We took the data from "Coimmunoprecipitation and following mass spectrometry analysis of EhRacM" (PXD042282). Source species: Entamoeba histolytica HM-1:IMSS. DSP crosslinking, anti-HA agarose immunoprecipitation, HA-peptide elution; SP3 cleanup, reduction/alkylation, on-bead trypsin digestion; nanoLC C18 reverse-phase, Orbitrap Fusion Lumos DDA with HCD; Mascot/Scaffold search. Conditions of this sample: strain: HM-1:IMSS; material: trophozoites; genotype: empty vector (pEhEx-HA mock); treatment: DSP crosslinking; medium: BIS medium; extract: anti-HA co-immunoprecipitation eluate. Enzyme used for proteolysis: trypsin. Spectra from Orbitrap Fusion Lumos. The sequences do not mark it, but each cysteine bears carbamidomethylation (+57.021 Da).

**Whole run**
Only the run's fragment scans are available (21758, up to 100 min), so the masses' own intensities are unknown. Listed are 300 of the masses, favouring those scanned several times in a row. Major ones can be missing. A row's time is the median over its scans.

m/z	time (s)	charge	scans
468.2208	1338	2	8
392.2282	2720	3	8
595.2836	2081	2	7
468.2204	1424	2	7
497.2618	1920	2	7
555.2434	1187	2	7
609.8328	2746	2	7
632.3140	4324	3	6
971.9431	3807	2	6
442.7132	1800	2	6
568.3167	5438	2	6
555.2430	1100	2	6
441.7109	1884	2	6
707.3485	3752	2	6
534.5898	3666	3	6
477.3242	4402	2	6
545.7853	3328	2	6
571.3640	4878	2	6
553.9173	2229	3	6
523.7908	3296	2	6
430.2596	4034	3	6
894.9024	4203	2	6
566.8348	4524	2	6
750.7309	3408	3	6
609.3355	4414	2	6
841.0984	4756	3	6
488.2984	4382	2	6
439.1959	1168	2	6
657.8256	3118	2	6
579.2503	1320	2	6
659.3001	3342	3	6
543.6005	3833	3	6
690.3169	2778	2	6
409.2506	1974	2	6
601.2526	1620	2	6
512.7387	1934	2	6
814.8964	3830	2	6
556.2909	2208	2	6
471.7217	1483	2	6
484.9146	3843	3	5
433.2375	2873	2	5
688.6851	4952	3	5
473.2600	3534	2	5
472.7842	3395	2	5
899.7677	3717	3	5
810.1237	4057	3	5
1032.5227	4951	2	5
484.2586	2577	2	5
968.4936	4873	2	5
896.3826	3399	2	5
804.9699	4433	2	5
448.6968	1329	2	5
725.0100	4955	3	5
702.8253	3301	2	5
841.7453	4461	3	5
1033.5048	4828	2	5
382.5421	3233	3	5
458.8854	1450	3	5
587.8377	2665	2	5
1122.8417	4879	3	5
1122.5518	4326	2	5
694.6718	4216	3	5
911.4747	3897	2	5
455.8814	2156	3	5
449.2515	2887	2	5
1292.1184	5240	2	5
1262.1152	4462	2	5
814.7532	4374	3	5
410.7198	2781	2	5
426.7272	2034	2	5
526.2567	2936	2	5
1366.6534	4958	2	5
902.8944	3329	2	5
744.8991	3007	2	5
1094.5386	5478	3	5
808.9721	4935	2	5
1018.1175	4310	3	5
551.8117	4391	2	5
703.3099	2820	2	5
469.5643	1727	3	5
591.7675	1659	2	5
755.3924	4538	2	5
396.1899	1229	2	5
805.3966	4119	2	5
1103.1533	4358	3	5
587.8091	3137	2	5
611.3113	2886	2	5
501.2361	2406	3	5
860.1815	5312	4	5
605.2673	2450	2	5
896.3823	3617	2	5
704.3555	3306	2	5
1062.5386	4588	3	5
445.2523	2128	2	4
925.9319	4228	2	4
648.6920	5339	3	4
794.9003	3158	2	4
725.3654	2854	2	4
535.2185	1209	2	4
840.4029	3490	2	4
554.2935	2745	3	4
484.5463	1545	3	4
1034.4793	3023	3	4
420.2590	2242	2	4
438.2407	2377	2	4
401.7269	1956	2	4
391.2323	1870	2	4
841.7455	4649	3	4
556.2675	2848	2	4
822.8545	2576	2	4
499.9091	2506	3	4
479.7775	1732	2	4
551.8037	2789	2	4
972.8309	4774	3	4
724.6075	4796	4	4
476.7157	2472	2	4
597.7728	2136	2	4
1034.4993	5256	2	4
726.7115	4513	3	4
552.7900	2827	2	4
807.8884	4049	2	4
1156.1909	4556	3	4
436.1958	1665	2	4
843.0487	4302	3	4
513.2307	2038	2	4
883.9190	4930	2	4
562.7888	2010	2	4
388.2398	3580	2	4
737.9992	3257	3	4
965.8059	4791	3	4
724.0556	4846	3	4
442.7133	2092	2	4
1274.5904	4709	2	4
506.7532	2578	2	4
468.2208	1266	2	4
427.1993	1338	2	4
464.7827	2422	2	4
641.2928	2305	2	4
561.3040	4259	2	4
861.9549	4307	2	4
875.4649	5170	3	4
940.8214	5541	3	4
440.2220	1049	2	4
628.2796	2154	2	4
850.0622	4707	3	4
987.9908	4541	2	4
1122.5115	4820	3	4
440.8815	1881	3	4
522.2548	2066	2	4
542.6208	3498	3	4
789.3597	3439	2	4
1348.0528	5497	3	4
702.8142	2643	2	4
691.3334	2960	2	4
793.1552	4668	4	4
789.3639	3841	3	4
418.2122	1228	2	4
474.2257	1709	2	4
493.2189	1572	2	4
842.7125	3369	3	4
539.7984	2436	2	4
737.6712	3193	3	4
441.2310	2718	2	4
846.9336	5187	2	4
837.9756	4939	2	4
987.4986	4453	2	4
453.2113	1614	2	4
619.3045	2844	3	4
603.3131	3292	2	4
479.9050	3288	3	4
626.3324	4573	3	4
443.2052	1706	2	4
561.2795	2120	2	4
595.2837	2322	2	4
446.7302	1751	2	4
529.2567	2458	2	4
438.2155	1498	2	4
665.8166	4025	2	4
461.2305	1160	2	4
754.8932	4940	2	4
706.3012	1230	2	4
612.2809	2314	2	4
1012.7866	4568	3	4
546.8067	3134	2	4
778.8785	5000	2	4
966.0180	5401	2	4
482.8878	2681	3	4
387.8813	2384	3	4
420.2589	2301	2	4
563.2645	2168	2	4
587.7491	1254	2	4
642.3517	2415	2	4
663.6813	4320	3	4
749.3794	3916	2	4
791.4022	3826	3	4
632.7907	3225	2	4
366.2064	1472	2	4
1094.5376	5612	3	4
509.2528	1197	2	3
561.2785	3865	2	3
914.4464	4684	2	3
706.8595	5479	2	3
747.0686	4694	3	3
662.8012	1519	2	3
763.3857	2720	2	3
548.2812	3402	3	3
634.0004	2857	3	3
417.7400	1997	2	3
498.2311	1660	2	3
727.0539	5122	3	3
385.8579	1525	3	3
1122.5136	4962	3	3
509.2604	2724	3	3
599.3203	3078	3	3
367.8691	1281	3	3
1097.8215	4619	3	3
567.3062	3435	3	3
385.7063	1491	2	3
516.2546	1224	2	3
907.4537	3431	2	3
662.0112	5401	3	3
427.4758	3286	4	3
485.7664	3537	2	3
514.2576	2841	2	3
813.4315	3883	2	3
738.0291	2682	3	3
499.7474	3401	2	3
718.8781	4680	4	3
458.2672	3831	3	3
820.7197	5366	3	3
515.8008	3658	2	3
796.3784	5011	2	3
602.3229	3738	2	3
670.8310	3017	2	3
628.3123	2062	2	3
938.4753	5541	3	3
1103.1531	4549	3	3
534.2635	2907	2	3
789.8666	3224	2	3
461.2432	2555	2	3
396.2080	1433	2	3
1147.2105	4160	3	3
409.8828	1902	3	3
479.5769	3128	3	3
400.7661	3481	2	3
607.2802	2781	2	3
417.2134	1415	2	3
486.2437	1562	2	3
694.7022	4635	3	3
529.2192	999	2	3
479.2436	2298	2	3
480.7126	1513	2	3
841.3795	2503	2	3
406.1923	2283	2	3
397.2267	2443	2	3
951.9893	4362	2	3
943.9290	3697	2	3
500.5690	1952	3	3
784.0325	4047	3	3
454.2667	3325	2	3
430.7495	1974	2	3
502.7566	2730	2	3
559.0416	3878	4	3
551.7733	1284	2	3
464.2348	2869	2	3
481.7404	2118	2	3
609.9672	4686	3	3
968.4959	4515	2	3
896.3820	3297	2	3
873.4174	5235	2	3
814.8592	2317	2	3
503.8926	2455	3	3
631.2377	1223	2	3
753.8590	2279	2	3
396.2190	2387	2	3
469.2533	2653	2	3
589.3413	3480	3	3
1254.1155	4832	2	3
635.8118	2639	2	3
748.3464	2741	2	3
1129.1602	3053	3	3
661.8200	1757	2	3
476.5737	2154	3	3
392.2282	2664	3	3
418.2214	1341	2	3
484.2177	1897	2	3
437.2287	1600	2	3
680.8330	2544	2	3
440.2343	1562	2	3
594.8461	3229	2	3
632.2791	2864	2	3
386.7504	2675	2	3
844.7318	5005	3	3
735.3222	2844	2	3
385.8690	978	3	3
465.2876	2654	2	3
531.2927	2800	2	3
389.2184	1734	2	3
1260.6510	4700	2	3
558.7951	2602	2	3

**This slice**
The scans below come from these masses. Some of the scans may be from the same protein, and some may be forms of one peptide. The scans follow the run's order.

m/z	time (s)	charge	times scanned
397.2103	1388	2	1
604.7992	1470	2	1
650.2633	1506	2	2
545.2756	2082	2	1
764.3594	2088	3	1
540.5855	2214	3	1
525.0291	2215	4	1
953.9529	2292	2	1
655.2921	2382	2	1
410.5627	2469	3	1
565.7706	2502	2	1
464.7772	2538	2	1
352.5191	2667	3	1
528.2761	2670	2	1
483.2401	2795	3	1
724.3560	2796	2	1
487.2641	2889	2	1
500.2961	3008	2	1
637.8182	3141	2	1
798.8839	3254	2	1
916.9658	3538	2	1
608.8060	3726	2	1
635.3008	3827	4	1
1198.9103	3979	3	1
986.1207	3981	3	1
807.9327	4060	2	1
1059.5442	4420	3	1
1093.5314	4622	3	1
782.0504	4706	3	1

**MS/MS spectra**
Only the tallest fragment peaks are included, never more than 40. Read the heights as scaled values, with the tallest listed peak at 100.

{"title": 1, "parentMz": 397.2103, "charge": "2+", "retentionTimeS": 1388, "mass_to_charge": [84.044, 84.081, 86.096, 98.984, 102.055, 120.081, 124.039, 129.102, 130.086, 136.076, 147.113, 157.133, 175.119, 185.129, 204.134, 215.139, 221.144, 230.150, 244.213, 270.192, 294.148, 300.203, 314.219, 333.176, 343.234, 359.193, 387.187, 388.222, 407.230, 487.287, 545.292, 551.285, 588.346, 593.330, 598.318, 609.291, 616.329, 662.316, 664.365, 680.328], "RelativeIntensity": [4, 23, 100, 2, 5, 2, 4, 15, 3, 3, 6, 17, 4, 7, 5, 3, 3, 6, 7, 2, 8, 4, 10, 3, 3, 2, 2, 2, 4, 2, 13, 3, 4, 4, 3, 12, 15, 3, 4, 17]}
Assigned peaks: {"147.113": "y1+ +K", "294.148": "y2+ +M(+15.99)", "407.230": "y3+ +I", "609.291": "y5+ +SD", "680.328": "y6+ +A", "185.129": "b2+ +IA", "387.187": "b4+ +SD", "129.102": "y1-H2O+", "130.086": "y1-NH3+", "230.150": "y2-CH4SO+", "343.234": "y3-CH4SO+", "545.292": "y5-CH4SO+", "616.329": "y6-CH4SO+", "662.316": "y6-H2O+", "157.133": "a2+", "359.193": "a4+", "84.081": "imm(K-NH3)", "86.096": "imm(L/I)"}
Putative IDs:
  IASDIM(+15.99)K (prob. 99%)
Protein: Tubulin beta chain (EHI_049920, C4LUJ0)

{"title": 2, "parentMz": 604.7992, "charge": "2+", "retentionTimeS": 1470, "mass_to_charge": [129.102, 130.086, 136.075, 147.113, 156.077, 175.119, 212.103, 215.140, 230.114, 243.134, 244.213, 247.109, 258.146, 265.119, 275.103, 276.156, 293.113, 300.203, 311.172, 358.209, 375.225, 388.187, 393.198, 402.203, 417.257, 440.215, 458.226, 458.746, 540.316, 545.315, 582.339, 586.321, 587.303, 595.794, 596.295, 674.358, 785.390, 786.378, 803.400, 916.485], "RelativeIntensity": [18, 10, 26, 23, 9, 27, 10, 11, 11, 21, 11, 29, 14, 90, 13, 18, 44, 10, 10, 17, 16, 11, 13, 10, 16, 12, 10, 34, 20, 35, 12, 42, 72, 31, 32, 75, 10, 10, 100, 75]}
Assigned peaks: {"175.119": "y1+ +R", "417.257": "y3+ +NK", "545.315": "y4+ +Q", "674.358": "y5+ +E", "803.400": "y6+ +E", "402.203": "y6++", "916.485": "y7+ +L", "458.746": "y7++", "293.113": "b2+ +EY", "785.390": "y6-H2O+", "786.378": "y6-NH3+", "393.198": "y6-H2O++", "275.103": "b2-H2O+", "388.187": "b3-H2O+", "265.119": "a2+", "595.794": "parent-H2O++", "215.140": "int. LE-CO", "243.134": "int. LE", "136.075": "imm(Y)", "596.295": "parent-H2O++ isotope"}
Putative IDs:
  EYLEEQNKR (prob. 99%)
Protein: Uncharacterized protein (EHI_025370, C4M324)

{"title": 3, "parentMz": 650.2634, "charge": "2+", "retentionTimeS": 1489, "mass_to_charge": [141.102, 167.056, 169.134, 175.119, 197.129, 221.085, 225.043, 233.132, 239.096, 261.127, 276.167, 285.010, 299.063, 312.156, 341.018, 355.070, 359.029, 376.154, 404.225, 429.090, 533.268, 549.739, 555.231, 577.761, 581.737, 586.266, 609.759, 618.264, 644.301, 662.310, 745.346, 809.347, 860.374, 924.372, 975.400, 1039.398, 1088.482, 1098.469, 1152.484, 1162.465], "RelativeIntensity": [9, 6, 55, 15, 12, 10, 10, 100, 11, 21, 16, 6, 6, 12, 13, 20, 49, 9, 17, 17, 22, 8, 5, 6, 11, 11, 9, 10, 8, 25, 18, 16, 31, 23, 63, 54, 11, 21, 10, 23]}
Assigned peaks: {"175.119": "y1+ +R", "276.167": "y2+ +T", "404.225": "y3+ +Q", "533.268": "y4+ +E", "662.310": "y5+ +E", "809.347": "y6+ +M(+15.99)", "924.372": "y7+ +D", "1039.398": "y8+ +D", "1152.484": "y9+ +L", "261.127": "b2+ +M(+15.99)L", "376.154": "b3+ +D", "644.301": "y5-H2O+", "745.346": "y6-CH4SO+", "860.374": "y7-CH4SO+", "975.400": "y8-CH4SO+", "1088.482": "y9-CH4SO+", "197.129": "b2-CH4SO+", "312.156": "b3-CH4SO+", "233.132": "a2+", "618.264": "parent-CH4SO++"}
Putative IDs:
  M(+15.99)LDDM(+15.99)EEQTR (prob. 99%)
Protein: Uncharacterized protein (EHI_025370, C4M324)

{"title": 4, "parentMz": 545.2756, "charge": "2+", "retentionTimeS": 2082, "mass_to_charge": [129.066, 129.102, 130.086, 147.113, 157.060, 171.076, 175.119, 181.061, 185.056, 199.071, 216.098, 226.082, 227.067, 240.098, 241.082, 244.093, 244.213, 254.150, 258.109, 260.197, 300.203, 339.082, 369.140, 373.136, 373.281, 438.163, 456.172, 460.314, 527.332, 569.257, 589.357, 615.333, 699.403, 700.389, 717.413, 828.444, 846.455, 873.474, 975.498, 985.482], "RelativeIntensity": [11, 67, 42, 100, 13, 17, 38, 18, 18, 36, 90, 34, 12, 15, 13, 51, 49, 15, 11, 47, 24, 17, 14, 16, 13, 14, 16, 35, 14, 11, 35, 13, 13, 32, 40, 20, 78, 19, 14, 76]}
Assigned peaks: {"147.113": "y1+ +K", "260.197": "y2+ +I", "373.281": "y3+ +I", "460.314": "y4+ +S", "589.357": "y5+ +E", "717.413": "y6+ +Q", "846.455": "y7+ +E", "975.498": "y8+ +E", "244.093": "b2+ +NE", "373.136": "b3+ +E", "129.102": "y1-H2O+", "130.086": "y1-NH3+", "699.403": "y6-H2O+", "700.389": "y6-NH3+", "828.444": "y7-H2O+", "226.082": "b2-H2O+", "227.067": "b2-NH3+", "216.098": "a2+", "240.098": "int. EQ-H2O", "258.109": "int. EQ"}
Putative IDs:
  NEEQESIIK (prob. 99%)
Protein: Uncharacterized protein (EHI_025370, C4M324)

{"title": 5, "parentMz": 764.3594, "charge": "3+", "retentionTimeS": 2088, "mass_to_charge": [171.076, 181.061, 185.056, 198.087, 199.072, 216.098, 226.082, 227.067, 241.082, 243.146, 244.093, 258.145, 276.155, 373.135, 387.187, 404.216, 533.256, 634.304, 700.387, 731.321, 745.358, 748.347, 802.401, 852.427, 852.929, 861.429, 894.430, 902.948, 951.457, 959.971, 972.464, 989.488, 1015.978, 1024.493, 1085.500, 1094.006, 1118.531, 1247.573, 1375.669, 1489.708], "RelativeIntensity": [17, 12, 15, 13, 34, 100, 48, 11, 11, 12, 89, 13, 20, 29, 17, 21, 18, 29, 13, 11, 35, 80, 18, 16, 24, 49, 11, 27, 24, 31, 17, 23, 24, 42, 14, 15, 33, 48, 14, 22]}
Assigned peaks: {"276.155": "y2+ +EK", "404.216": "y3+ +Q", "533.256": "y4+ +E", "634.304": "y5+ +T", "748.347": "y6+ +N", "861.429": "y7+ +I", "989.488": "y8+ +Q", "1118.531": "y9+ +E", "1247.573": "y10+ +E", "1375.669": "y11+ +K", "1489.708": "y12+ +N", "745.358": "y12++", "852.427": "y14++ +TI", "902.948": "y15++ +T", "959.971": "y16++ +N", "1024.493": "y17++ +E", "244.093": "b2+ +NE", "373.135": "b3+ +E", "258.145": "y2-H2O+", "387.187": "y3-NH3+", "731.321": "y6-NH3+", "972.464": "y8-NH3+", "894.430": "y15-NH3++", "951.457": "y16-NH3++", "1015.978": "y17-NH3++", "226.082": "b2-H2O+", "227.067": "b2-NH3+", "216.098": "a2+", "243.146": "int. NK", "852.929": "y14++ isotope"}
Putative IDs:
  NEENTTINKEEQINTEQEK (prob. 99%)
Protein: Uncharacterized protein (EHI_025370, C4M324)

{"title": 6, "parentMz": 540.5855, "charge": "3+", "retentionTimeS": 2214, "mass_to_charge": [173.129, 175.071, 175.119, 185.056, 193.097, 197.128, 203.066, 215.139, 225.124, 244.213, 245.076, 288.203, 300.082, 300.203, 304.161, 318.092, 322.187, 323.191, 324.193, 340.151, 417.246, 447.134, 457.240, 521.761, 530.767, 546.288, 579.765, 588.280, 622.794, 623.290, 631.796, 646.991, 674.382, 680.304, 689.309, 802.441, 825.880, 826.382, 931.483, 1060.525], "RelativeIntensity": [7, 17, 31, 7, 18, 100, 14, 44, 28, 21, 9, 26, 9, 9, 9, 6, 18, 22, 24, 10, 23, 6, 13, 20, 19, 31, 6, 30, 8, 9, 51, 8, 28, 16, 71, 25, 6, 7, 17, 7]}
Assigned peaks: {"175.119": "y1+ +R", "304.161": "y2+ +E", "417.246": "y3+ +L", "546.288": "y4+ +E", "674.382": "y5+ +K", "802.441": "y6+ +Q", "931.483": "y7+ +E", "1060.525": "y8+ +E", "530.767": "y8++", "588.280": "y9++ +D", "631.796": "y10++ +S", "689.309": "y11++ +D", "457.240": "y7-H2O++", "521.761": "y8-H2O++", "579.765": "y9-NH3++", "622.794": "y10-H2O++", "680.304": "y11-H2O++", "225.124": "b2-H2O+", "340.151": "b3-H2O+", "215.139": "a2+", "175.071": "int. DS-CO", "185.056": "int. DS-H2O", "203.066": "int. DS", "245.076": "int. DE", "300.082": "int. DSD-H2O", "318.092": "int. DSD", "447.134": "int. DSDE"}
Putative IDs:
  ELDSDEEQKELER (prob. 99%)
Protein: Uncharacterized protein (EHI_025370, C4M324)

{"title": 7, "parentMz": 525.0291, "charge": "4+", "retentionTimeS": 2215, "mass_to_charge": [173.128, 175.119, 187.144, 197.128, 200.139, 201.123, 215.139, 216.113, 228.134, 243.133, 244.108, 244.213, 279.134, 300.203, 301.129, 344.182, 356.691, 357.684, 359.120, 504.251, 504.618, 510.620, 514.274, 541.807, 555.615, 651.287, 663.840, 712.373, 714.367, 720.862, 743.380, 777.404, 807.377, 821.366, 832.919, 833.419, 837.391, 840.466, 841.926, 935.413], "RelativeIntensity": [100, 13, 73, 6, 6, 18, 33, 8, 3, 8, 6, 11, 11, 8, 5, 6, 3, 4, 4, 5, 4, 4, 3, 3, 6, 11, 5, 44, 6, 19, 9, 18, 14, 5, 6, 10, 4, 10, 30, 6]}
Assigned peaks: {"175.119": "y1+ +R", "514.274": "y4+ +TTH", "712.373": "y6+ +PT", "356.691": "y6++", "840.466": "y7+ +K", "541.807": "y9++ +NK", "663.840": "y11++ +DE", "720.862": "y12++ +N", "777.404": "y13++ +I", "841.926": "y14++ +E", "201.123": "b2+ +SI", "832.919": "y14-H2O++", "833.419": "y14-NH3++", "173.128": "a2+", "187.144": "int. IT-CO", "197.128": "int. IT-H2O", "200.139": "int. IN-CO", "215.139": "int. IT", "228.134": "int. IN", "243.133": "int. LE", "344.182": "int. TLE", "359.120": "int. NDE"}
Putative IDs:
  SITLEINDENKKPTTTHR (prob. 99%)
Protein: Uncharacterized protein (EHI_025370, C4M324)

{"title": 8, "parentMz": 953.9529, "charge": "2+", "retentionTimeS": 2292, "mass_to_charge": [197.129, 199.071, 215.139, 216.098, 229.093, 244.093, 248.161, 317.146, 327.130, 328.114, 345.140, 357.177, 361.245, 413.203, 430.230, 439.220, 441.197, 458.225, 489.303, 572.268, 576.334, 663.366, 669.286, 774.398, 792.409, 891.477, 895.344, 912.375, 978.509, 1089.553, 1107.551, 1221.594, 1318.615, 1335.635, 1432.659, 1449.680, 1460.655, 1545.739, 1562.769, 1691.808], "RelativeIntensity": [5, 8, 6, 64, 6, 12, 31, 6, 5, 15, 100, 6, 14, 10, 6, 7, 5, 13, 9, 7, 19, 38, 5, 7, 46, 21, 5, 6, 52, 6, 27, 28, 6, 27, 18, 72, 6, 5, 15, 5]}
Assigned peaks: {"248.161": "y2+ +TK", "361.245": "y3+ +I", "489.303": "y4+ +Q", "576.334": "y5+ +S", "663.366": "y6+ +S", "792.409": "y7+ +E", "891.477": "y8+ +V", "978.509": "y9+ +S", "1107.551": "y10+ +E", "1221.594": "y11+ +N", "1335.635": "y12+ +N", "1449.680": "y13+ +N", "1562.769": "y14+ +I", "1691.808": "y15+ +E", "216.098": "b2+ +TN", "345.140": "b3+ +E", "458.225": "b4+ +I", "572.268": "b5+ +N", "774.398": "y7-H2O+", "1318.615": "y12-NH3+", "1432.659": "y13-NH3+", "1545.739": "y14-NH3+", "199.071": "b2-NH3+", "327.130": "b3-H2O+", "328.114": "b3-NH3+", "441.197": "b4-NH3+", "669.286": "b6-NH3+", "912.375": "b8-NH3+", "317.146": "a3+", "430.230": "a4+", "197.129": "int. IT-H2O", "215.139": "int. IT", "229.093": "int. NN", "244.093": "int. NE", "357.177": "int. NEI"}
Putative IDs:
  TNEINNNESVESSQITK (prob. 99%)
Protein: Uncharacterized protein (EHI_025370, C4M324)

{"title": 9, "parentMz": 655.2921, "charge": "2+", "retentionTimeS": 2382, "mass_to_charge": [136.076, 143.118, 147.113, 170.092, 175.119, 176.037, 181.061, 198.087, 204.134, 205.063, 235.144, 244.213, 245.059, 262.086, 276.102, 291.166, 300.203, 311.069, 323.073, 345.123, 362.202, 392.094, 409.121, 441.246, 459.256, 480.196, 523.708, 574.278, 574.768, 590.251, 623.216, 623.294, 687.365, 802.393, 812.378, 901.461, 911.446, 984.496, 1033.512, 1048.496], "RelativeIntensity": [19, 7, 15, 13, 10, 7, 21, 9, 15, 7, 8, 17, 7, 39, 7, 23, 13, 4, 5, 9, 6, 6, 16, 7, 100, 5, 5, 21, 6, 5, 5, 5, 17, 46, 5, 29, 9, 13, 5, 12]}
Assigned peaks: {"147.113": "y1+ +K", "204.134": "y2+ +G", "291.166": "y3+ +S", "362.202": "y4+ +A", "459.256": "y5+ +P", "574.278": "y6+ +D", "687.365": "y7+ +L", "802.393": "y8+ +D", "901.461": "y9+ +V", "1048.496": "y10+ +M(+15.99)", "262.086": "b2+ +NM(+15.99)", "409.121": "b3+ +M(+15.99)", "623.216": "b5+ +VD", "441.246": "y5-H2O+", "984.496": "y10-CH4SO+", "198.087": "b2-CH4SO+", "245.059": "b2-NH3+", "345.123": "b3-CH4SO+", "392.094": "b3-NH3+", "623.294": "parent-CH4SO++"}
Putative IDs:
  NM(+15.99)M(+15.99)VDLDPASGK (prob. 99%)
Protein: Tubulin beta chain (EHI_049920, C4LUJ0)

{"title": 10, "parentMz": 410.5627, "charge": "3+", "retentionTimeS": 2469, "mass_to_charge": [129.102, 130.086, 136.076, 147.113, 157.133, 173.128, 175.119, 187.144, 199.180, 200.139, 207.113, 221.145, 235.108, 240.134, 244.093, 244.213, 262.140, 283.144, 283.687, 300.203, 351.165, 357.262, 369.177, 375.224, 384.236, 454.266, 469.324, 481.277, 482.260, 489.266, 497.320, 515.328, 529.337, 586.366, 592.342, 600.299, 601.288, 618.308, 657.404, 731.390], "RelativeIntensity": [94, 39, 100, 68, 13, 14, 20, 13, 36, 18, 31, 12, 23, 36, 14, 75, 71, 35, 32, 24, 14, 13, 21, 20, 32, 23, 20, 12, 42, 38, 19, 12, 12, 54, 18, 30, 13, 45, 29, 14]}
Assigned peaks: {"147.113": "y1+ +K", "262.140": "y2+ +D", "375.224": "y3+ +I", "489.266": "y4+ +N", "618.308": "y5+ +E", "731.390": "y6+ +L", "129.102": "y1-H2O+", "130.086": "y1-NH3+", "600.299": "y5-H2O+", "240.134": "b2-NH3+", "369.177": "b3-NH3+", "481.277": "b4-H2O+", "482.260": "b4-NH3+"}
Putative IDs:
  QKELLENIDK (prob. 99%)
Protein: Uncharacterized protein (EHI_025370, C4M324)

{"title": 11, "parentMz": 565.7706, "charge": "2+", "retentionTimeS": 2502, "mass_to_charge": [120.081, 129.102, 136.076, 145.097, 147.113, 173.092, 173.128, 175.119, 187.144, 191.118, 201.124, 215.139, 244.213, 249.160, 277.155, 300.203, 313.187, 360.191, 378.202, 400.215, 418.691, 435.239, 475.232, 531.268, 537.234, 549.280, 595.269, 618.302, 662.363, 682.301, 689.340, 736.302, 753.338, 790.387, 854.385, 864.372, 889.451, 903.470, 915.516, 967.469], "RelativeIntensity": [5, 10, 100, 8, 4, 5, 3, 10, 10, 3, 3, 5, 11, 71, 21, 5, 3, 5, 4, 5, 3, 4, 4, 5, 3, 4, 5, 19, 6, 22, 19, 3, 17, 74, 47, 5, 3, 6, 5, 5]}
Assigned peaks: {"175.119": "y1+ +R", "435.239": "y3+ +IM(+15.99)", "595.269": "y4+ +C", "682.301": "y5+ +S", "753.338": "y6+ +A", "854.385": "y7+ +T", "967.469": "y8+ +L", "277.155": "b2+ +YL", "378.202": "b3+ +T", "531.268": "y4-CH4SO+", "618.302": "y5-CH4SO+", "689.340": "y6-CH4SO+", "790.387": "y7-CH4SO+", "418.691": "y7-H2O++", "903.470": "y8-CH4SO+", "475.232": "y8-H2O++", "360.191": "b3-H2O+", "249.160": "a2+", "145.097": "int. TA-CO", "173.092": "int. TA", "187.144": "int. LT-CO", "215.139": "int. LT", "136.076": "imm(Y)"}
Putative IDs:
  YLTASCIM(+15.99)R (prob. 99%)
Protein: Tubulin beta chain (EHI_049920, C4LUJ0)

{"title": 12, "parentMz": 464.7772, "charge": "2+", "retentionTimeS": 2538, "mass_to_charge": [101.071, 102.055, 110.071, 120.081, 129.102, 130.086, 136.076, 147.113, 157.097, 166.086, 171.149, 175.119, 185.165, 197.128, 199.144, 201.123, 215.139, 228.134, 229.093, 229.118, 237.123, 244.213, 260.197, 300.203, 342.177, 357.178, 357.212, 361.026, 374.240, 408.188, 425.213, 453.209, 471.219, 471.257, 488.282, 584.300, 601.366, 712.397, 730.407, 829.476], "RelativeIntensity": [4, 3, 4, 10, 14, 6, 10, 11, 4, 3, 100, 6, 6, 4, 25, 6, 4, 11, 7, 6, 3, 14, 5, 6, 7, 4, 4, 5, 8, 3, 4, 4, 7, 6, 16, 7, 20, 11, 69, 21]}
Assigned peaks: {"147.113": "y1+ +K", "260.197": "y2+ +L", "374.240": "y3+ +N", "488.282": "y4+ +N", "601.366": "y5+ +I", "730.407": "y6+ +E", "829.476": "y7+ +V", "199.144": "b2+ +VV", "129.102": "y1-H2O+", "130.086": "y1-NH3+", "357.212": "y3-NH3+", "471.257": "y4-NH3+", "712.397": "y6-H2O+", "171.149": "a2+", "201.123": "int. VE-CO", "228.134": "int. IN", "229.093": "int. NN", "229.118": "int. VE", "342.177": "int. INN", "357.178": "int. EIN", "471.219": "int. EINN", "102.055": "imm(E)"}
Putative IDs:
  VVEINNLK (prob. 99%)
Protein: Uncharacterized protein (EHI_025370, C4M324)

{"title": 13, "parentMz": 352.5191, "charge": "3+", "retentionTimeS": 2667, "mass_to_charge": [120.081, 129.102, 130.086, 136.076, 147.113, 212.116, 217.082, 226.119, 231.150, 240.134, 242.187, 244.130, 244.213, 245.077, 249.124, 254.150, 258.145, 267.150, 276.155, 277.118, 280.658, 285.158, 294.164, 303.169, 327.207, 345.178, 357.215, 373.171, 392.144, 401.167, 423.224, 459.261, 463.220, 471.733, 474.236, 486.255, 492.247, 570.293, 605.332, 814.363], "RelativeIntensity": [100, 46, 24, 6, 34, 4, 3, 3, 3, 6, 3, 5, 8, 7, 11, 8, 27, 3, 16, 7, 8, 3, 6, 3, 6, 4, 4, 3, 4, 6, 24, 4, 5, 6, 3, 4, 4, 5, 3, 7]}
Assigned peaks: {"147.113": "y1+ +K", "276.155": "y2+ +E", "423.224": "y3+ +F", "212.116": "y3++", "570.293": "y4+ +F", "814.363": "y6+ +DE", "471.733": "y7++ +K", "242.187": "b2+ +LK", "357.215": "b3+ +D", "486.255": "b4+ +E", "129.102": "y1-H2O+", "130.086": "y1-NH3+", "258.145": "y2-H2O+", "463.220": "y7-NH3++", "217.082": "int. DE-CO", "244.130": "int. KD", "245.077": "int. DE", "249.124": "int. EF-CO", "277.118": "int. EF", "373.171": "int. KDE", "392.144": "int. DEF", "120.081": "imm(F)"}
Putative IDs:
  LKDEFFEK (prob. 99%)
Protein: Tubulin beta chain (EHI_049920, C4LUJ0)

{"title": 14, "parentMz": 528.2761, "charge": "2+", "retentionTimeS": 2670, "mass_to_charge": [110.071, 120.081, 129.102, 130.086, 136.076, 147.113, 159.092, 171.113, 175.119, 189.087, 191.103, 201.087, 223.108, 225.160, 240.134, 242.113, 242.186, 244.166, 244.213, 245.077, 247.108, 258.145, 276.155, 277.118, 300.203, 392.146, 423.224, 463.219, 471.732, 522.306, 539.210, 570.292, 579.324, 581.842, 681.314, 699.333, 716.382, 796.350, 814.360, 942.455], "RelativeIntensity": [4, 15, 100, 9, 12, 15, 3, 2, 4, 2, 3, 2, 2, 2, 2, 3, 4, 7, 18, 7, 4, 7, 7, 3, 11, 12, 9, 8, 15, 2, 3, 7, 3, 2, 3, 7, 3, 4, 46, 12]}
Same neutral mass as scan 13, in a different charge state and at about the same time. Recurring here: scan 13's b2+, y1+, y2+, y3+, y4+, y6+ and y7++.
Assigned peaks: {"147.113": "y1+ +K", "276.155": "y2+ +E", "423.224": "y3+ +F", "570.292": "y4+ +F", "699.333": "y5+ +E", "814.360": "y6+ +D", "942.455": "y7+ +K", "471.732": "y7++", "242.186": "b2+ +LK", "129.102": "y1-H2O+", "130.086": "y1-NH3+", "258.145": "y2-H2O+", "796.350": "y6-H2O+", "463.219": "y7-NH3++", "225.160": "b2-NH3+", "245.077": "int. DE", "277.118": "int. EF", "392.146": "int. DEF", "539.210": "int. DEFF", "120.081": "imm(F)"}
Putative IDs:
  LKDEFFEK (prob. 99%)
Protein: Tubulin beta chain (EHI_049920, C4LUJ0)

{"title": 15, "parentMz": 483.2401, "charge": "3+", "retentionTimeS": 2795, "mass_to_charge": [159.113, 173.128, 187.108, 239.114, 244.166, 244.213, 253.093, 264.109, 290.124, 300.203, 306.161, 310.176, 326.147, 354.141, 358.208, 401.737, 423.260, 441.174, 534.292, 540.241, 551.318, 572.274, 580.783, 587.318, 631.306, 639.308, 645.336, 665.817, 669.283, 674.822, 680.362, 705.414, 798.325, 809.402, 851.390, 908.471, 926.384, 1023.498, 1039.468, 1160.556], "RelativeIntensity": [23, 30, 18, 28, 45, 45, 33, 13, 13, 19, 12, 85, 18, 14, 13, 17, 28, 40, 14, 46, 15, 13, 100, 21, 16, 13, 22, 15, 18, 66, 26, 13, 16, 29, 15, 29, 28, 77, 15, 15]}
Assigned peaks: {"310.176": "y2+ +YK", "423.260": "y3+ +L", "551.318": "y4+ +Q", "680.362": "y5+ +E", "809.402": "y6+ +E", "908.471": "y7+ +V", "1023.498": "y8+ +D", "1160.556": "y9+ +H", "580.783": "y9++", "631.306": "y10++ +T", "674.822": "y11++ +S", "187.108": "b2+ +VS", "540.241": "b5+ +THD", "639.308": "b6+ +V", "534.292": "y4-NH3+", "572.274": "y9-NH3++", "665.817": "y11-H2O++", "159.113": "a2+", "239.114": "int. TH", "253.093": "int. HD", "326.147": "int. STH", "354.141": "int. THD", "441.174": "int. STHD"}
Putative IDs:
  VSTHDVEEQLYK (prob. 99%)
Protein: Tubulin beta chain (EHI_049920, C4LUJ0)

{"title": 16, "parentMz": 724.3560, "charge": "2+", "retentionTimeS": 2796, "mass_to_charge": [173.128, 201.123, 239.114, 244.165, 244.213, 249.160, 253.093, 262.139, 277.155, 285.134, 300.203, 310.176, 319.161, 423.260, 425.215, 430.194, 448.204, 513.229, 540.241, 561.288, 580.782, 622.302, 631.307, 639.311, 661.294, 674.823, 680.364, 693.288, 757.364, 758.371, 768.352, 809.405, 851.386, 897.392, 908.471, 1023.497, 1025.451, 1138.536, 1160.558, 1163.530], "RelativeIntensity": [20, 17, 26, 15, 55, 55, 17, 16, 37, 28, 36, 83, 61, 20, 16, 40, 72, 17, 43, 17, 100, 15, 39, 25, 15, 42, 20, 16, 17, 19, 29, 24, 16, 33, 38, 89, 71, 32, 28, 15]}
The same neutral mass as scan 15, in a different charge state and at about the same time. Recurring here: that scan's y5+, y6+, y7+, y8+, y9+, y9++, y10++ and y11++.
Assigned peaks: {"310.176": "y2+ +YK", "423.260": "y3+ +L", "680.364": "y5+ +EQ", "809.405": "y6+ +E", "908.471": "y7+ +V", "1023.497": "y8+ +D", "1160.558": "y9+ +H", "580.782": "y9++", "631.307": "y10++ +T", "674.823": "y11++ +S", "425.215": "b4+", "540.241": "b5+ +D", "639.311": "b6+ +V", "768.352": "b7+ +E", "897.392": "b8+ +E", "1025.451": "b9+ +Q", "513.229": "b9++", "1138.536": "b10+ +L", "622.302": "y10-H2O++", "239.114": "int. TH", "249.160": "int. LY-CO", "253.093": "int. HD", "277.155": "int. LY"}
Putative IDs:
  VSTHDVEEQLYK (prob. 99%)
Protein: Tubulin beta chain (EHI_049920, C4LUJ0)

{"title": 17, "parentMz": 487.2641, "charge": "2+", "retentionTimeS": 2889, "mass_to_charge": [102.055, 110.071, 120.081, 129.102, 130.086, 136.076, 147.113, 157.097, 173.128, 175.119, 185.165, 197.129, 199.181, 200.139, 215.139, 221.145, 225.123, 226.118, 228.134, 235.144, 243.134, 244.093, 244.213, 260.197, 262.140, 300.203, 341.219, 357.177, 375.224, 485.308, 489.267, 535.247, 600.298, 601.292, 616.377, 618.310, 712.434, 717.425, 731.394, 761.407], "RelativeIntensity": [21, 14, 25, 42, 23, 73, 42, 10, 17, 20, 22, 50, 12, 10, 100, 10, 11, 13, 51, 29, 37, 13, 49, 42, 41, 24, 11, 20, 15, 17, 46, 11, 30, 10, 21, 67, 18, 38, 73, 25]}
Relative to scan 10, this peptide measures about 256.15 Da lighter. Shared peaks include that scan's y1+, y2+, y3+, y4+, y5+ and y6+.
Assigned peaks: {"147.113": "y1+ +K", "262.140": "y2+ +D", "375.224": "y3+ +I", "489.267": "y4+ +N", "618.310": "y5+ +E", "731.394": "y6+ +L", "243.134": "b2+ +EL", "129.102": "y1-H2O+", "130.086": "y1-NH3+", "600.298": "y5-H2O+", "225.123": "b2-H2O+", "102.055": "a1+", "215.139": "a2+", "200.139": "int. NI-CO", "228.134": "int. NI", "244.093": "int. EN", "357.177": "int. LEN"}
Putative IDs:
  ELLENIDK (prob. 99%)
Protein: Uncharacterized protein (EHI_025370, C4M324)

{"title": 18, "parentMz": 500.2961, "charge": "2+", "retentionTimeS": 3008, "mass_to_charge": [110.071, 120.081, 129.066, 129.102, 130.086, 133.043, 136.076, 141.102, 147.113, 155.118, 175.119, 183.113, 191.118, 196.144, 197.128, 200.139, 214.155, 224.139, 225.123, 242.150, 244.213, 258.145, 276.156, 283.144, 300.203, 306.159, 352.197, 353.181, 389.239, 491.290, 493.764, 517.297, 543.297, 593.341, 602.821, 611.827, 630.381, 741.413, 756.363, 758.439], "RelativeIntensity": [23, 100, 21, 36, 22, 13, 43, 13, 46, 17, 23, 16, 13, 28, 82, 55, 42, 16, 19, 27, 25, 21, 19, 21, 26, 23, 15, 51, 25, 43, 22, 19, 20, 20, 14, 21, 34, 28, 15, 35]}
Assigned peaks: {"147.113": "y1+ +K", "276.156": "y2+ +E", "389.239": "y3+ +L", "517.297": "y4+ +Q", "630.381": "y5+ +L", "758.439": "y6+ +Q", "242.150": "b2+ +QI", "129.102": "y1-H2O+", "130.086": "y1-NH3+", "258.145": "y2-H2O+", "741.413": "y6-NH3+", "224.139": "b2-H2O+", "225.123": "b2-NH3+", "352.197": "b3-H2O+", "353.181": "b3-NH3+", "593.341": "b5-H2O+", "214.155": "a2+", "491.290": "parent-H2O++"}
Putative IDs:
  QIQLQLEK (prob. 99%)
Protein: Uncharacterized protein (EHI_025370, C4M324)

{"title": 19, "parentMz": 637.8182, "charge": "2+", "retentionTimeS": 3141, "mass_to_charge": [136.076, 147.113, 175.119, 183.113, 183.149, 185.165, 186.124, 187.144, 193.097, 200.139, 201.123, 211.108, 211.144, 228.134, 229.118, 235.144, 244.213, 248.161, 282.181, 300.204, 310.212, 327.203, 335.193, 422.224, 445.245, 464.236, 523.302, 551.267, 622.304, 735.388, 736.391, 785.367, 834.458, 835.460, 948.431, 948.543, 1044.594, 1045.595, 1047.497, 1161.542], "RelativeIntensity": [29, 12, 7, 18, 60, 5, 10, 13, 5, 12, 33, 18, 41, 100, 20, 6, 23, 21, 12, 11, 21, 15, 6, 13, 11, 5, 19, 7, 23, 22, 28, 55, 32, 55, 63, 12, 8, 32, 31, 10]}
Assigned peaks: {"147.113": "y1+ +K", "248.161": "y2+ +T", "335.193": "y3+ +S", "422.224": "y4+ +S", "551.267": "y5+ +E", "785.367": "y7+ +FS", "948.431": "y8+ +Y", "1047.497": "y9+ +V", "1161.542": "y10+ +N", "228.134": "b2+ +LN", "327.203": "b3+ +V", "211.108": "b2-NH3+", "200.139": "a2+", "136.076": "imm(Y)"}
Putative IDs:
  LNVYFSESSTK (prob. 99%)
Protein: Tubulin beta chain (EHI_049920, C4LUJ0)
Further peaks fit a co-eluting peptide: VEPIVISATDTK, charge 2, m/z 636.86; its peaks: b2+ 229.118, y4+ 464.236, y6+ 622.304, y7+ 735.388, y8+ 834.458, y10+ 1044.594

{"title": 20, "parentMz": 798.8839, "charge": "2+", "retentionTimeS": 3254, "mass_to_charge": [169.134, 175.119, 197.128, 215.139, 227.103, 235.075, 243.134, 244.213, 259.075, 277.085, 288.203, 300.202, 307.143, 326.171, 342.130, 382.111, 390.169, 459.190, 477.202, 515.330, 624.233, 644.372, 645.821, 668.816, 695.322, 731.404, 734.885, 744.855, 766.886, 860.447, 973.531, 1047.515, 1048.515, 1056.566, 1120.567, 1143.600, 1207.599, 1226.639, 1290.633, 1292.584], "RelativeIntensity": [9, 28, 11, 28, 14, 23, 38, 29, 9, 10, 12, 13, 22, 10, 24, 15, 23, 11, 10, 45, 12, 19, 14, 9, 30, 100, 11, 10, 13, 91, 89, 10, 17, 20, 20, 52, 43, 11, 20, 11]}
Assigned peaks: {"175.119": "y1+ +R", "288.203": "y2+ +I", "515.330": "y5+ +GGL", "644.372": "y6+ +E", "731.404": "y7+ +S", "860.447": "y8+ +E", "973.531": "y9+ +L", "1120.567": "y10+ +M(+15.99)", "1207.599": "y11+ +S", "243.134": "b2+ +IE", "390.169": "b3+ +M(+15.99)", "477.202": "b4+ +S", "624.233": "b5+ +M(+15.99)", "1056.566": "y10-CH4SO+", "1143.600": "y11-CH4SO+", "1290.633": "y12-CH4SO+", "668.816": "y12-H2O++", "326.171": "b3-CH4SO+", "459.190": "b4-H2O+", "215.139": "a2+", "766.886": "parent-CH4SO++", "235.075": "int. M(+15.99)S", "259.075": "int. EM(+15.99)-H2O", "277.085": "int. EM(+15.99)", "382.111": "int. M(+15.99)SM(+15.99)"}
Putative IDs:
  IEM(+15.99)SM(+15.99)LESEGGLIR (prob. 99%)
Protein: Uncharacterized protein (EHI_025370, C4M324)

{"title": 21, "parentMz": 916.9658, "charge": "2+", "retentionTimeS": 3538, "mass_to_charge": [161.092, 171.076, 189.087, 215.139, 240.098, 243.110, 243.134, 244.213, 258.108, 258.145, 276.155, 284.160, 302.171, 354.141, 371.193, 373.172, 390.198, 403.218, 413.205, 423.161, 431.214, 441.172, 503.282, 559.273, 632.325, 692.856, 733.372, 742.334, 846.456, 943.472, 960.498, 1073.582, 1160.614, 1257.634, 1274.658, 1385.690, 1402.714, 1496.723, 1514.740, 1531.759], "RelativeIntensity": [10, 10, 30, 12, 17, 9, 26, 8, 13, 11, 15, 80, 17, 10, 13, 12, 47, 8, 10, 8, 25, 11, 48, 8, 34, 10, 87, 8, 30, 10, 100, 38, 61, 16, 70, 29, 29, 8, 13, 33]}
Assigned peaks: {"276.155": "y2+ +EK", "390.198": "y3+ +N", "503.282": "y4+ +L", "632.325": "y5+ +E", "733.372": "y6+ +T", "846.456": "y7+ +I", "960.498": "y8+ +N", "1073.582": "y9+ +I", "1160.614": "y10+ +S", "1274.658": "y11+ +N", "1402.714": "y12+ +Q", "1531.759": "y13+ +E", "189.087": "b2+ +ST", "302.171": "b3+ +I", "431.214": "b4+ +E", "559.273": "b5+ +Q", "258.145": "y2-H2O+", "373.172": "y3-NH3+", "943.472": "y8-NH3+", "1257.634": "y11-NH3+", "1385.690": "y12-NH3+", "692.856": "y12-H2O++", "1514.740": "y13-NH3+", "171.076": "b2-H2O+", "284.160": "b3-H2O+", "413.205": "b4-H2O+", "742.334": "b7-H2O+", "161.092": "a2+", "403.218": "a4+", "215.139": "int. TI", "240.098": "int. EQ-H2O", "243.110": "int. QN", "243.134": "int. IE", "258.108": "int. EQ", "371.193": "int. IEQ"}
Putative IDs:
  STIEQNSINITELNEK (prob. 99%)
Protein: Uncharacterized protein (EHI_025370, C4M324)

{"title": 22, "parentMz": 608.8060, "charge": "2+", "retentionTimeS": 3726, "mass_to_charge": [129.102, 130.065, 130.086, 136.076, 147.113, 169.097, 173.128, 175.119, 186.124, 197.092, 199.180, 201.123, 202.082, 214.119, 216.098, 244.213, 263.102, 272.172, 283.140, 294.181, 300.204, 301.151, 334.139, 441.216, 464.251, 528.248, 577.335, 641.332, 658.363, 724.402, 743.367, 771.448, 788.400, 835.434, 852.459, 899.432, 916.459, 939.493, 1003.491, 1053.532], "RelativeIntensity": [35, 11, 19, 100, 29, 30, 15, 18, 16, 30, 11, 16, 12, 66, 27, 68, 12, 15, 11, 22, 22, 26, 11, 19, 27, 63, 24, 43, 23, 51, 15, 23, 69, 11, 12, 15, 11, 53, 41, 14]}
Assigned peaks: {"147.113": "y1+ +K", "294.181": "y2+ +F", "441.216": "y3+ +M(+15.99)", "528.248": "y4+ +S", "641.332": "y5+ +L", "788.400": "y6+ +F", "916.459": "y7+ +Q", "1003.491": "y8+ +S", "214.119": "b2+ +VN", "301.151": "b3+ +S", "129.102": "y1-H2O+", "130.086": "y1-NH3+", "464.251": "y4-CH4SO+", "577.335": "y5-CH4SO+", "724.402": "y6-CH4SO+", "852.459": "y7-CH4SO+", "899.432": "y7-NH3+", "939.493": "y8-CH4SO+", "1053.532": "y9-CH4SO+", "197.092": "b2-NH3+", "283.140": "b3-H2O+", "186.124": "a2+", "173.128": "int. LS-CO", "201.123": "int. LS", "202.082": "int. NS", "216.098": "int. SQ"}
Putative IDs:
  VNSQFLSM(+15.99)FK (prob. 99%)
Protein: Tubulin beta chain (EHI_049920, C4LUJ0)

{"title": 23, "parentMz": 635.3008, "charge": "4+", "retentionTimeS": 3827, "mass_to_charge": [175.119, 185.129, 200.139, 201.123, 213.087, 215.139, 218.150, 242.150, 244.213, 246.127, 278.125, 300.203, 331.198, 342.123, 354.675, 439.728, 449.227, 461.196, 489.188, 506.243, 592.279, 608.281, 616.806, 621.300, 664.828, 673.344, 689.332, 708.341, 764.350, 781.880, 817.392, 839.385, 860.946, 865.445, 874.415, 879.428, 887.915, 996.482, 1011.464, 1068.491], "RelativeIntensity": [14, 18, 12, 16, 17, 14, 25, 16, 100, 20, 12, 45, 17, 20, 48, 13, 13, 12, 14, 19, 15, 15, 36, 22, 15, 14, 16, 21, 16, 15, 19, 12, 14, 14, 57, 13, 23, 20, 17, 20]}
Assigned peaks: {"218.150": "y2+ +AK", "689.332": "y6+", "817.392": "y8+ +GA", "874.415": "y9+ +G", "1011.464": "y10+ +H", "506.243": "y10++", "1068.491": "y11+ +G", "608.281": "y12++ +F", "664.828": "y13++ +I", "781.880": "y15++ +SF", "839.385": "y16++ +D", "887.915": "y17++ +P", "592.279": "y17+++", "342.123": "b3+ +M(+15.99)GH", "489.188": "b4+ +F", "764.350": "b6+ +FK", "200.139": "y2-H2O+", "201.123": "y2-NH3+", "278.125": "b3-CH4SO+", "461.196": "a4+"}
Putative IDs:
  M(+15.99)GHFFKPDSFIFGHGGAGNNWAK (prob. 99%)
Protein: Tubulin beta chain (EHI_049920, C4LUJ0)

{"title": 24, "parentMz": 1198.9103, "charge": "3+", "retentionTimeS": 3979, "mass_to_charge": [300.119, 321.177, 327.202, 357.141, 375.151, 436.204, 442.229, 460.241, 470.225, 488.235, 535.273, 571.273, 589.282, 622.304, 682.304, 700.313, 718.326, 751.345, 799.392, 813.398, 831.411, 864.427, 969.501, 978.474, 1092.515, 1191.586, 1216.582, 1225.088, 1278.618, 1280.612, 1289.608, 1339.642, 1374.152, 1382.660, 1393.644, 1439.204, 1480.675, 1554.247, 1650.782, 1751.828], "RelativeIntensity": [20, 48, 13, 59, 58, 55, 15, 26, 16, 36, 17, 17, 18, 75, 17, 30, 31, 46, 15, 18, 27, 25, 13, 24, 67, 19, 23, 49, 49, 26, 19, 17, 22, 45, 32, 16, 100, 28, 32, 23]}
Assigned peaks: {"321.177": "y3+ +SSK", "436.204": "y4+ +D", "535.273": "y5+ +V", "622.304": "y6+ +S", "751.345": "y7+ +E", "864.427": "y8+ +L", "978.474": "y9+ +N", "1092.515": "y10+ +N", "1191.586": "y11+ +V", "1278.618": "y12+ +S", "1393.644": "y13+ +D", "1480.675": "y14+ +S", "1650.782": "y16+ +GI", "1751.828": "y17+ +T", "1225.088": "y23++", "1289.608": "y24++ +E", "1382.660": "y26++ +SV", "1439.204": "y27++ +I", "1554.247": "y29++ +TE", "375.151": "b4+", "488.235": "b5+ +I", "589.282": "b6+ +T", "718.326": "b7+ +E", "831.411": "b8+ +I", "1216.582": "y23-NH3++", "1280.612": "y24-H2O++", "1374.152": "y26-NH3++", "300.119": "b3-H2O+", "357.141": "b4-H2O+", "470.225": "b5-H2O+", "571.273": "b6-H2O+", "700.313": "b7-H2O+", "813.398": "b8-H2O+", "460.241": "a5+", "327.202": "int. PTK", "442.229": "int. PTKD"}
Putative IDs:
  DTTGITEISVEPTKDQQTGISDSVNNLESVDSSK (prob. 99%)
Protein: Uncharacterized protein (EHI_025370, C4M324)

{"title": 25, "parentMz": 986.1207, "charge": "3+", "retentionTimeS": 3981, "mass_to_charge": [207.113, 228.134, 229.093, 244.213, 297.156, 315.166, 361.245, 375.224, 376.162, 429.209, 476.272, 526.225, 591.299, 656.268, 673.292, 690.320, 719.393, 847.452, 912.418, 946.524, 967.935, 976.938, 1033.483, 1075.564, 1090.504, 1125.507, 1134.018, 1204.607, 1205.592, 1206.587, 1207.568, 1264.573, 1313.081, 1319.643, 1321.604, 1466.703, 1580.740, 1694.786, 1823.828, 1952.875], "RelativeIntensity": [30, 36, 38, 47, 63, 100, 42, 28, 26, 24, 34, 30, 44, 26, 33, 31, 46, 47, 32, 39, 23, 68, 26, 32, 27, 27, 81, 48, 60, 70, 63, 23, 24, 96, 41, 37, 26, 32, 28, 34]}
Assigned peaks: {"361.245": "y3+ +TIK", "476.272": "y4+ +D", "591.299": "y5+ +D", "719.393": "y6+ +K", "847.452": "y7+ +Q", "946.524": "y8+ +V", "1075.564": "y9+ +E", "1204.607": "y10+ +E", "1319.643": "y11+ +D", "1466.703": "y12+ +F", "1580.740": "y13+ +N", "1694.786": "y14+ +N", "1823.828": "y15+ +E", "912.418": "y15++", "1952.875": "y16+ +E", "976.938": "y16++", "1033.483": "y17++ +I", "1090.504": "y18++ +N", "1134.018": "y19++ +S", "1264.573": "y21++ +NF", "1321.604": "y22++ +N", "315.166": "b3+ +NSL", "429.209": "b4+ +N", "690.320": "b6+ +NF", "967.935": "y16-H2O++", "1125.507": "y19-NH3++", "1313.081": "y22-NH3++", "297.156": "b3-H2O+", "526.225": "b5-NH3+", "673.292": "b6-NH3+", "228.134": "int. LN", "229.093": "int. NN", "376.162": "int. NNF"}
Putative IDs:
  NSLNNFSNIEENNFDEEVQKDDTIK (prob. 99%)
Protein: Uncharacterized protein (EHI_025370, C4M324)

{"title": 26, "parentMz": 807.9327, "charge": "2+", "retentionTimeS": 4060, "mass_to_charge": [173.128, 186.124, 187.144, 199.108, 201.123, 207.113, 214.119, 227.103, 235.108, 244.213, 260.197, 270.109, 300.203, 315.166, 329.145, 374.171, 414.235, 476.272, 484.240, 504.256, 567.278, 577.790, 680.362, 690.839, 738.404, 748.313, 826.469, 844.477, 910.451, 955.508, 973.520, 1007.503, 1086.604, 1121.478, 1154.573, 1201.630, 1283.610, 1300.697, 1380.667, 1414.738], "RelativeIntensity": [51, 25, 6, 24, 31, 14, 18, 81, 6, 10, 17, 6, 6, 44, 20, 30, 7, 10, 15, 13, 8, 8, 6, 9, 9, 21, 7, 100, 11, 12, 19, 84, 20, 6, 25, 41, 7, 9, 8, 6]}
Assigned peaks: {"260.197": "y2+ +IK", "476.272": "y4+ +DT", "844.477": "y8+", "973.520": "y9+ +E", "1086.604": "y10+ +L", "1201.630": "y11+ +D", "1300.697": "y12+ +V", "1414.738": "y13+ +N", "201.123": "b2+ +SI", "315.166": "b3+ +N", "414.235": "b4+ +V", "826.469": "y8-H2O+", "955.508": "y9-H2O+", "173.128": "a2+", "186.124": "int. NV-CO", "199.108": "int. EP-CO", "214.119": "int. NV", "227.103": "int. EP", "329.145": "int. NVD", "484.240": "int. PGTLD"}
Putative IDs:
  SINVDLEPGTLDTIK (prob. 99%)
Protein: Tubulin beta chain (EHI_049920, C4LUJ0)
Further peaks fit a co-eluting peptide: YAPEFPGDYTVDIK, charge 2, m/z 807.89; its peaks: b2+ 235.108, y6+ 738.404, y8+ 910.451, y9+ 1007.503, y10+ 1154.573, y11+ 1283.610, y12+ 1380.667

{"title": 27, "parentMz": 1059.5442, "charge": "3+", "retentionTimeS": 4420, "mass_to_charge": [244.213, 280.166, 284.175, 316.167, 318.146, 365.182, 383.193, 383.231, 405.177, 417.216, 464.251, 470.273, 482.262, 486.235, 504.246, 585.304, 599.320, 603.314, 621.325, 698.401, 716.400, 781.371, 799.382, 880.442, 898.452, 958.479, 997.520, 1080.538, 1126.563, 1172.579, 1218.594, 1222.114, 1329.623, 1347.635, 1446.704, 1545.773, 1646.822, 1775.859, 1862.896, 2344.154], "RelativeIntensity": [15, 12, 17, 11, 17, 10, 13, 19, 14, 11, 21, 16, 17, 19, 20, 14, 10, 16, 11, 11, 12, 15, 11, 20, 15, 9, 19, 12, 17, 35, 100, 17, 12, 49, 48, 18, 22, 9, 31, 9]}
Assigned peaks: {"284.175": "y2+ +HK", "470.273": "y4+ +SV", "958.479": "y8+", "1218.594": "y10+ +PY", "1347.635": "y11+ +E", "1446.704": "y12+ +V", "1545.773": "y13+ +V", "1646.822": "y14+ +T", "1775.859": "y15+ +E", "1862.896": "y16+ +S", "1080.538": "y19++ +PTV", "2344.154": "y21+ +PS", "1172.579": "y21++", "1222.114": "y22++ +V", "1329.623": "y11-H2O+", "383.231": "b4-H2O+", "716.400": "b7-H2O+", "383.193": "int. PSPT", "482.262": "int. PSPTV"}
Putative IDs:
  VISTFSVVPSPTVSETVVEPYNCTLSVHK (prob. 90%)
Protein: Tubulin beta chain (EHI_049920, C4LUJ0)

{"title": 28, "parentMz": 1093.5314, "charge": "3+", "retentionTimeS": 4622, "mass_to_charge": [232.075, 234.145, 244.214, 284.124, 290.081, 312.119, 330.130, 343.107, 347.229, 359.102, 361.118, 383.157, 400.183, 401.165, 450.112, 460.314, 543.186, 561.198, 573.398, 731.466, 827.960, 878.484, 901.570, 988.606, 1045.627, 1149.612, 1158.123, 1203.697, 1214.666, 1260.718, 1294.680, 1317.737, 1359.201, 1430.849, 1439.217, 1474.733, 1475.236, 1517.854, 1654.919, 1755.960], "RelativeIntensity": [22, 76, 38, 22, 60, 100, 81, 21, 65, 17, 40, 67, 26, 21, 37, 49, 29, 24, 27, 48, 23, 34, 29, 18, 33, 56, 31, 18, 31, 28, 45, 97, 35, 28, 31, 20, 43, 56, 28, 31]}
Assigned peaks: {"234.145": "y2+ +SK", "347.229": "y3+ +L", "460.314": "y4+ +L", "573.398": "y5+ +L", "731.466": "y7+ +GT", "901.570": "y9+ +GL", "988.606": "y10+ +S", "1045.627": "y11+ +G", "1203.697": "y13+ +GT", "1260.718": "y14+ +G", "1317.737": "y15+ +G", "1517.854": "y17+ +SL", "1654.919": "y18+ +H", "827.960": "y18++", "1755.960": "y19+ +T", "878.484": "y19++", "1158.123": "y24++", "1214.666": "y25++ +L", "1294.680": "y26++ +C", "1359.201": "y27++ +E", "1439.217": "y28++ +C", "1474.733": "y29++ +A", "330.130": "b3+ +EAE", "401.165": "b4+ +A", "561.198": "b5+ +C", "1149.612": "y24-NH3++", "312.119": "b3-H2O+", "383.157": "b4-H2O+", "543.186": "b5-H2O+", "232.075": "int. AC", "290.081": "int. CE", "343.107": "int. EAC-H2O", "361.118": "int. EAC", "450.112": "int. CEC", "1475.236": "y29++ isotope"}
Putative IDs:
  EAEACECLQGFQVTHSLGGGTGSGLGTLLLSK at M+1 (prob. 99%)
Protein: Tubulin beta chain (EHI_049920, C4LUJ0)

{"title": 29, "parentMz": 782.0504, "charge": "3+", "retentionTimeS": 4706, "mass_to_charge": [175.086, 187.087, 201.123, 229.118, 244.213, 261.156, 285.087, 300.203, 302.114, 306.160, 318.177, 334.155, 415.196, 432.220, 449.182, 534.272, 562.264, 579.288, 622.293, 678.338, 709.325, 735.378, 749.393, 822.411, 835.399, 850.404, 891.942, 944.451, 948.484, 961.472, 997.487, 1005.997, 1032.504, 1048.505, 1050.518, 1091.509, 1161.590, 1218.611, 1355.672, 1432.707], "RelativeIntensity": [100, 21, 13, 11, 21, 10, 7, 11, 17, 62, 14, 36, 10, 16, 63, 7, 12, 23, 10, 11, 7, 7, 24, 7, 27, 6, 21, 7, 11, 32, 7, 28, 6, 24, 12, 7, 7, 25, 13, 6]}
Assigned peaks: {"261.156": "y2+ +NK", "318.177": "y3+ +G", "432.220": "y4+ +N", "579.288": "y5+ +F", "749.393": "y7+ +GI", "961.472": "y9+ +PD", "1048.505": "y10+ +S", "1161.590": "y11+ +L", "1218.611": "y12+ +G", "1355.672": "y13+ +H", "678.338": "y13++", "835.399": "y16++ +GQE", "891.942": "y17++ +I", "948.484": "y18++ +I", "1005.997": "y19++ +D", "334.155": "b2+ +FW", "449.182": "b3+ +D", "562.264": "b4+ +I", "415.196": "y4-NH3+", "944.451": "y9-NH3+", "997.487": "y19-NH3++", "306.160": "a2+", "534.272": "a4+", "201.123": "int. LS", "229.118": "int. DI", "302.114": "int. WD"}
Putative IDs:
  FWDIIGQEHGLSPDGIFNGNK (prob. 99%)
Protein: Tubulin beta chain (EHI_049920, C4LUJ0)

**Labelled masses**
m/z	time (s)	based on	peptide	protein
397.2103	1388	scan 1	IASDIM(+15.99)K	Tubulin beta chain (C4LUJ0)
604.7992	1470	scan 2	EYLEEQNKR	Uncharacterized protein (C4M324)
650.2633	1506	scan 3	M(+15.99)LDDM(+15.99)EEQTR	Uncharacterized protein (C4M324)
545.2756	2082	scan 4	NEEQESIIK	Uncharacterized protein (C4M324)
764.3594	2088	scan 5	NEENTTINKEEQINTEQEK	Uncharacterized protein (C4M324)
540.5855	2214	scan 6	ELDSDEEQKELER	Uncharacterized protein (C4M324)
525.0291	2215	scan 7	SITLEINDENKKPTTTHR	Uncharacterized protein (C4M324)
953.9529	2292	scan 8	TNEINNNESVESSQITK	Uncharacterized protein (C4M324)
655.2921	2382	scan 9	NM(+15.99)M(+15.99)VDLDPASGK	Tubulin beta chain (C4LUJ0)
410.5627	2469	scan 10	QKELLENIDK	Uncharacterized protein (C4M324)
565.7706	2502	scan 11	YLTASCIM(+15.99)R	Tubulin beta chain (C4LUJ0)
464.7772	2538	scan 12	VVEINNLK	Uncharacterized protein (C4M324)
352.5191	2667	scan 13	LKDEFFEK	Tubulin beta chain (C4LUJ0)
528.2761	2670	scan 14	LKDEFFEK	Tubulin beta chain (C4LUJ0)
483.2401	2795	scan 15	VSTHDVEEQLYK	Tubulin beta chain (C4LUJ0)
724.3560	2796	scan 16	VSTHDVEEQLYK	Tubulin beta chain (C4LUJ0)
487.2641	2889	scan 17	ELLENIDK	Uncharacterized protein (C4M324)
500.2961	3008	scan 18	QIQLQLEK	Uncharacterized protein (C4M324)
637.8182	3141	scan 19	LNVYFSESSTK	Tubulin beta chain (C4LUJ0)
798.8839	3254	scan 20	IEM(+15.99)SM(+15.99)LESEGGLIR	Uncharacterized protein (C4M324)
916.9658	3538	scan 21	STIEQNSINITELNEK	Uncharacterized protein (C4M324)
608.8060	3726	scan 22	VNSQFLSM(+15.99)FK	Tubulin beta chain (C4LUJ0)
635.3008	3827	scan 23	M(+15.99)GHFFKPDSFIFGHGGAGNNWAK	Tubulin beta chain (C4LUJ0)
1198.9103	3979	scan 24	DTTGITEISVEPTKDQQTGISDSVNNLESVDSSK	Uncharacterized protein (C4M324)
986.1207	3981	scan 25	NSLNNFSNIEENNFDEEVQKDDTIK	Uncharacterized protein (C4M324)
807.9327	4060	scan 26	SINVDLEPGTLDTIK	Tubulin beta chain (C4LUJ0)
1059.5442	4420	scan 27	VISTFSVVPSPTVSETVVEPYNCTLSVHK	Tubulin beta chain (C4LUJ0)
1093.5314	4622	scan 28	EAEACECLQGFQVTHSLGGGTGSGLGTLLLSK at M+1	Tubulin beta chain (C4LUJ0)
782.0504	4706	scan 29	FWDIIGQEHGLSPDGIFNGNK	Tubulin beta chain (C4LUJ0)

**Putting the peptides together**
- Scans 1, 9, 11, 13, 14, 15, 16, 19, 22, 23, 26, 27, 28 and 29: 12 peptides of Tubulin beta chain (EHI_049920, C4LUJ0). These scans cover residues 20-40, 46-56, 62-76, 80-102, 122-190, 209-215, 297-317, 320-331 and 380-389 of its 459 residues.
- Scans 2, 3, 4, 5, 6, 7, 8, 10, 12, 17, 18, 20, 21, 24 and 25: 15 peptides of Uncharacterized protein (EHI_025370, C4M324). These scans cover residues 72-79, 101-126, 152-160, 172-180, 290-299, 364-382, 389-405, 407-427, 464-497, 513-555 and 576-589 of its 831 residues.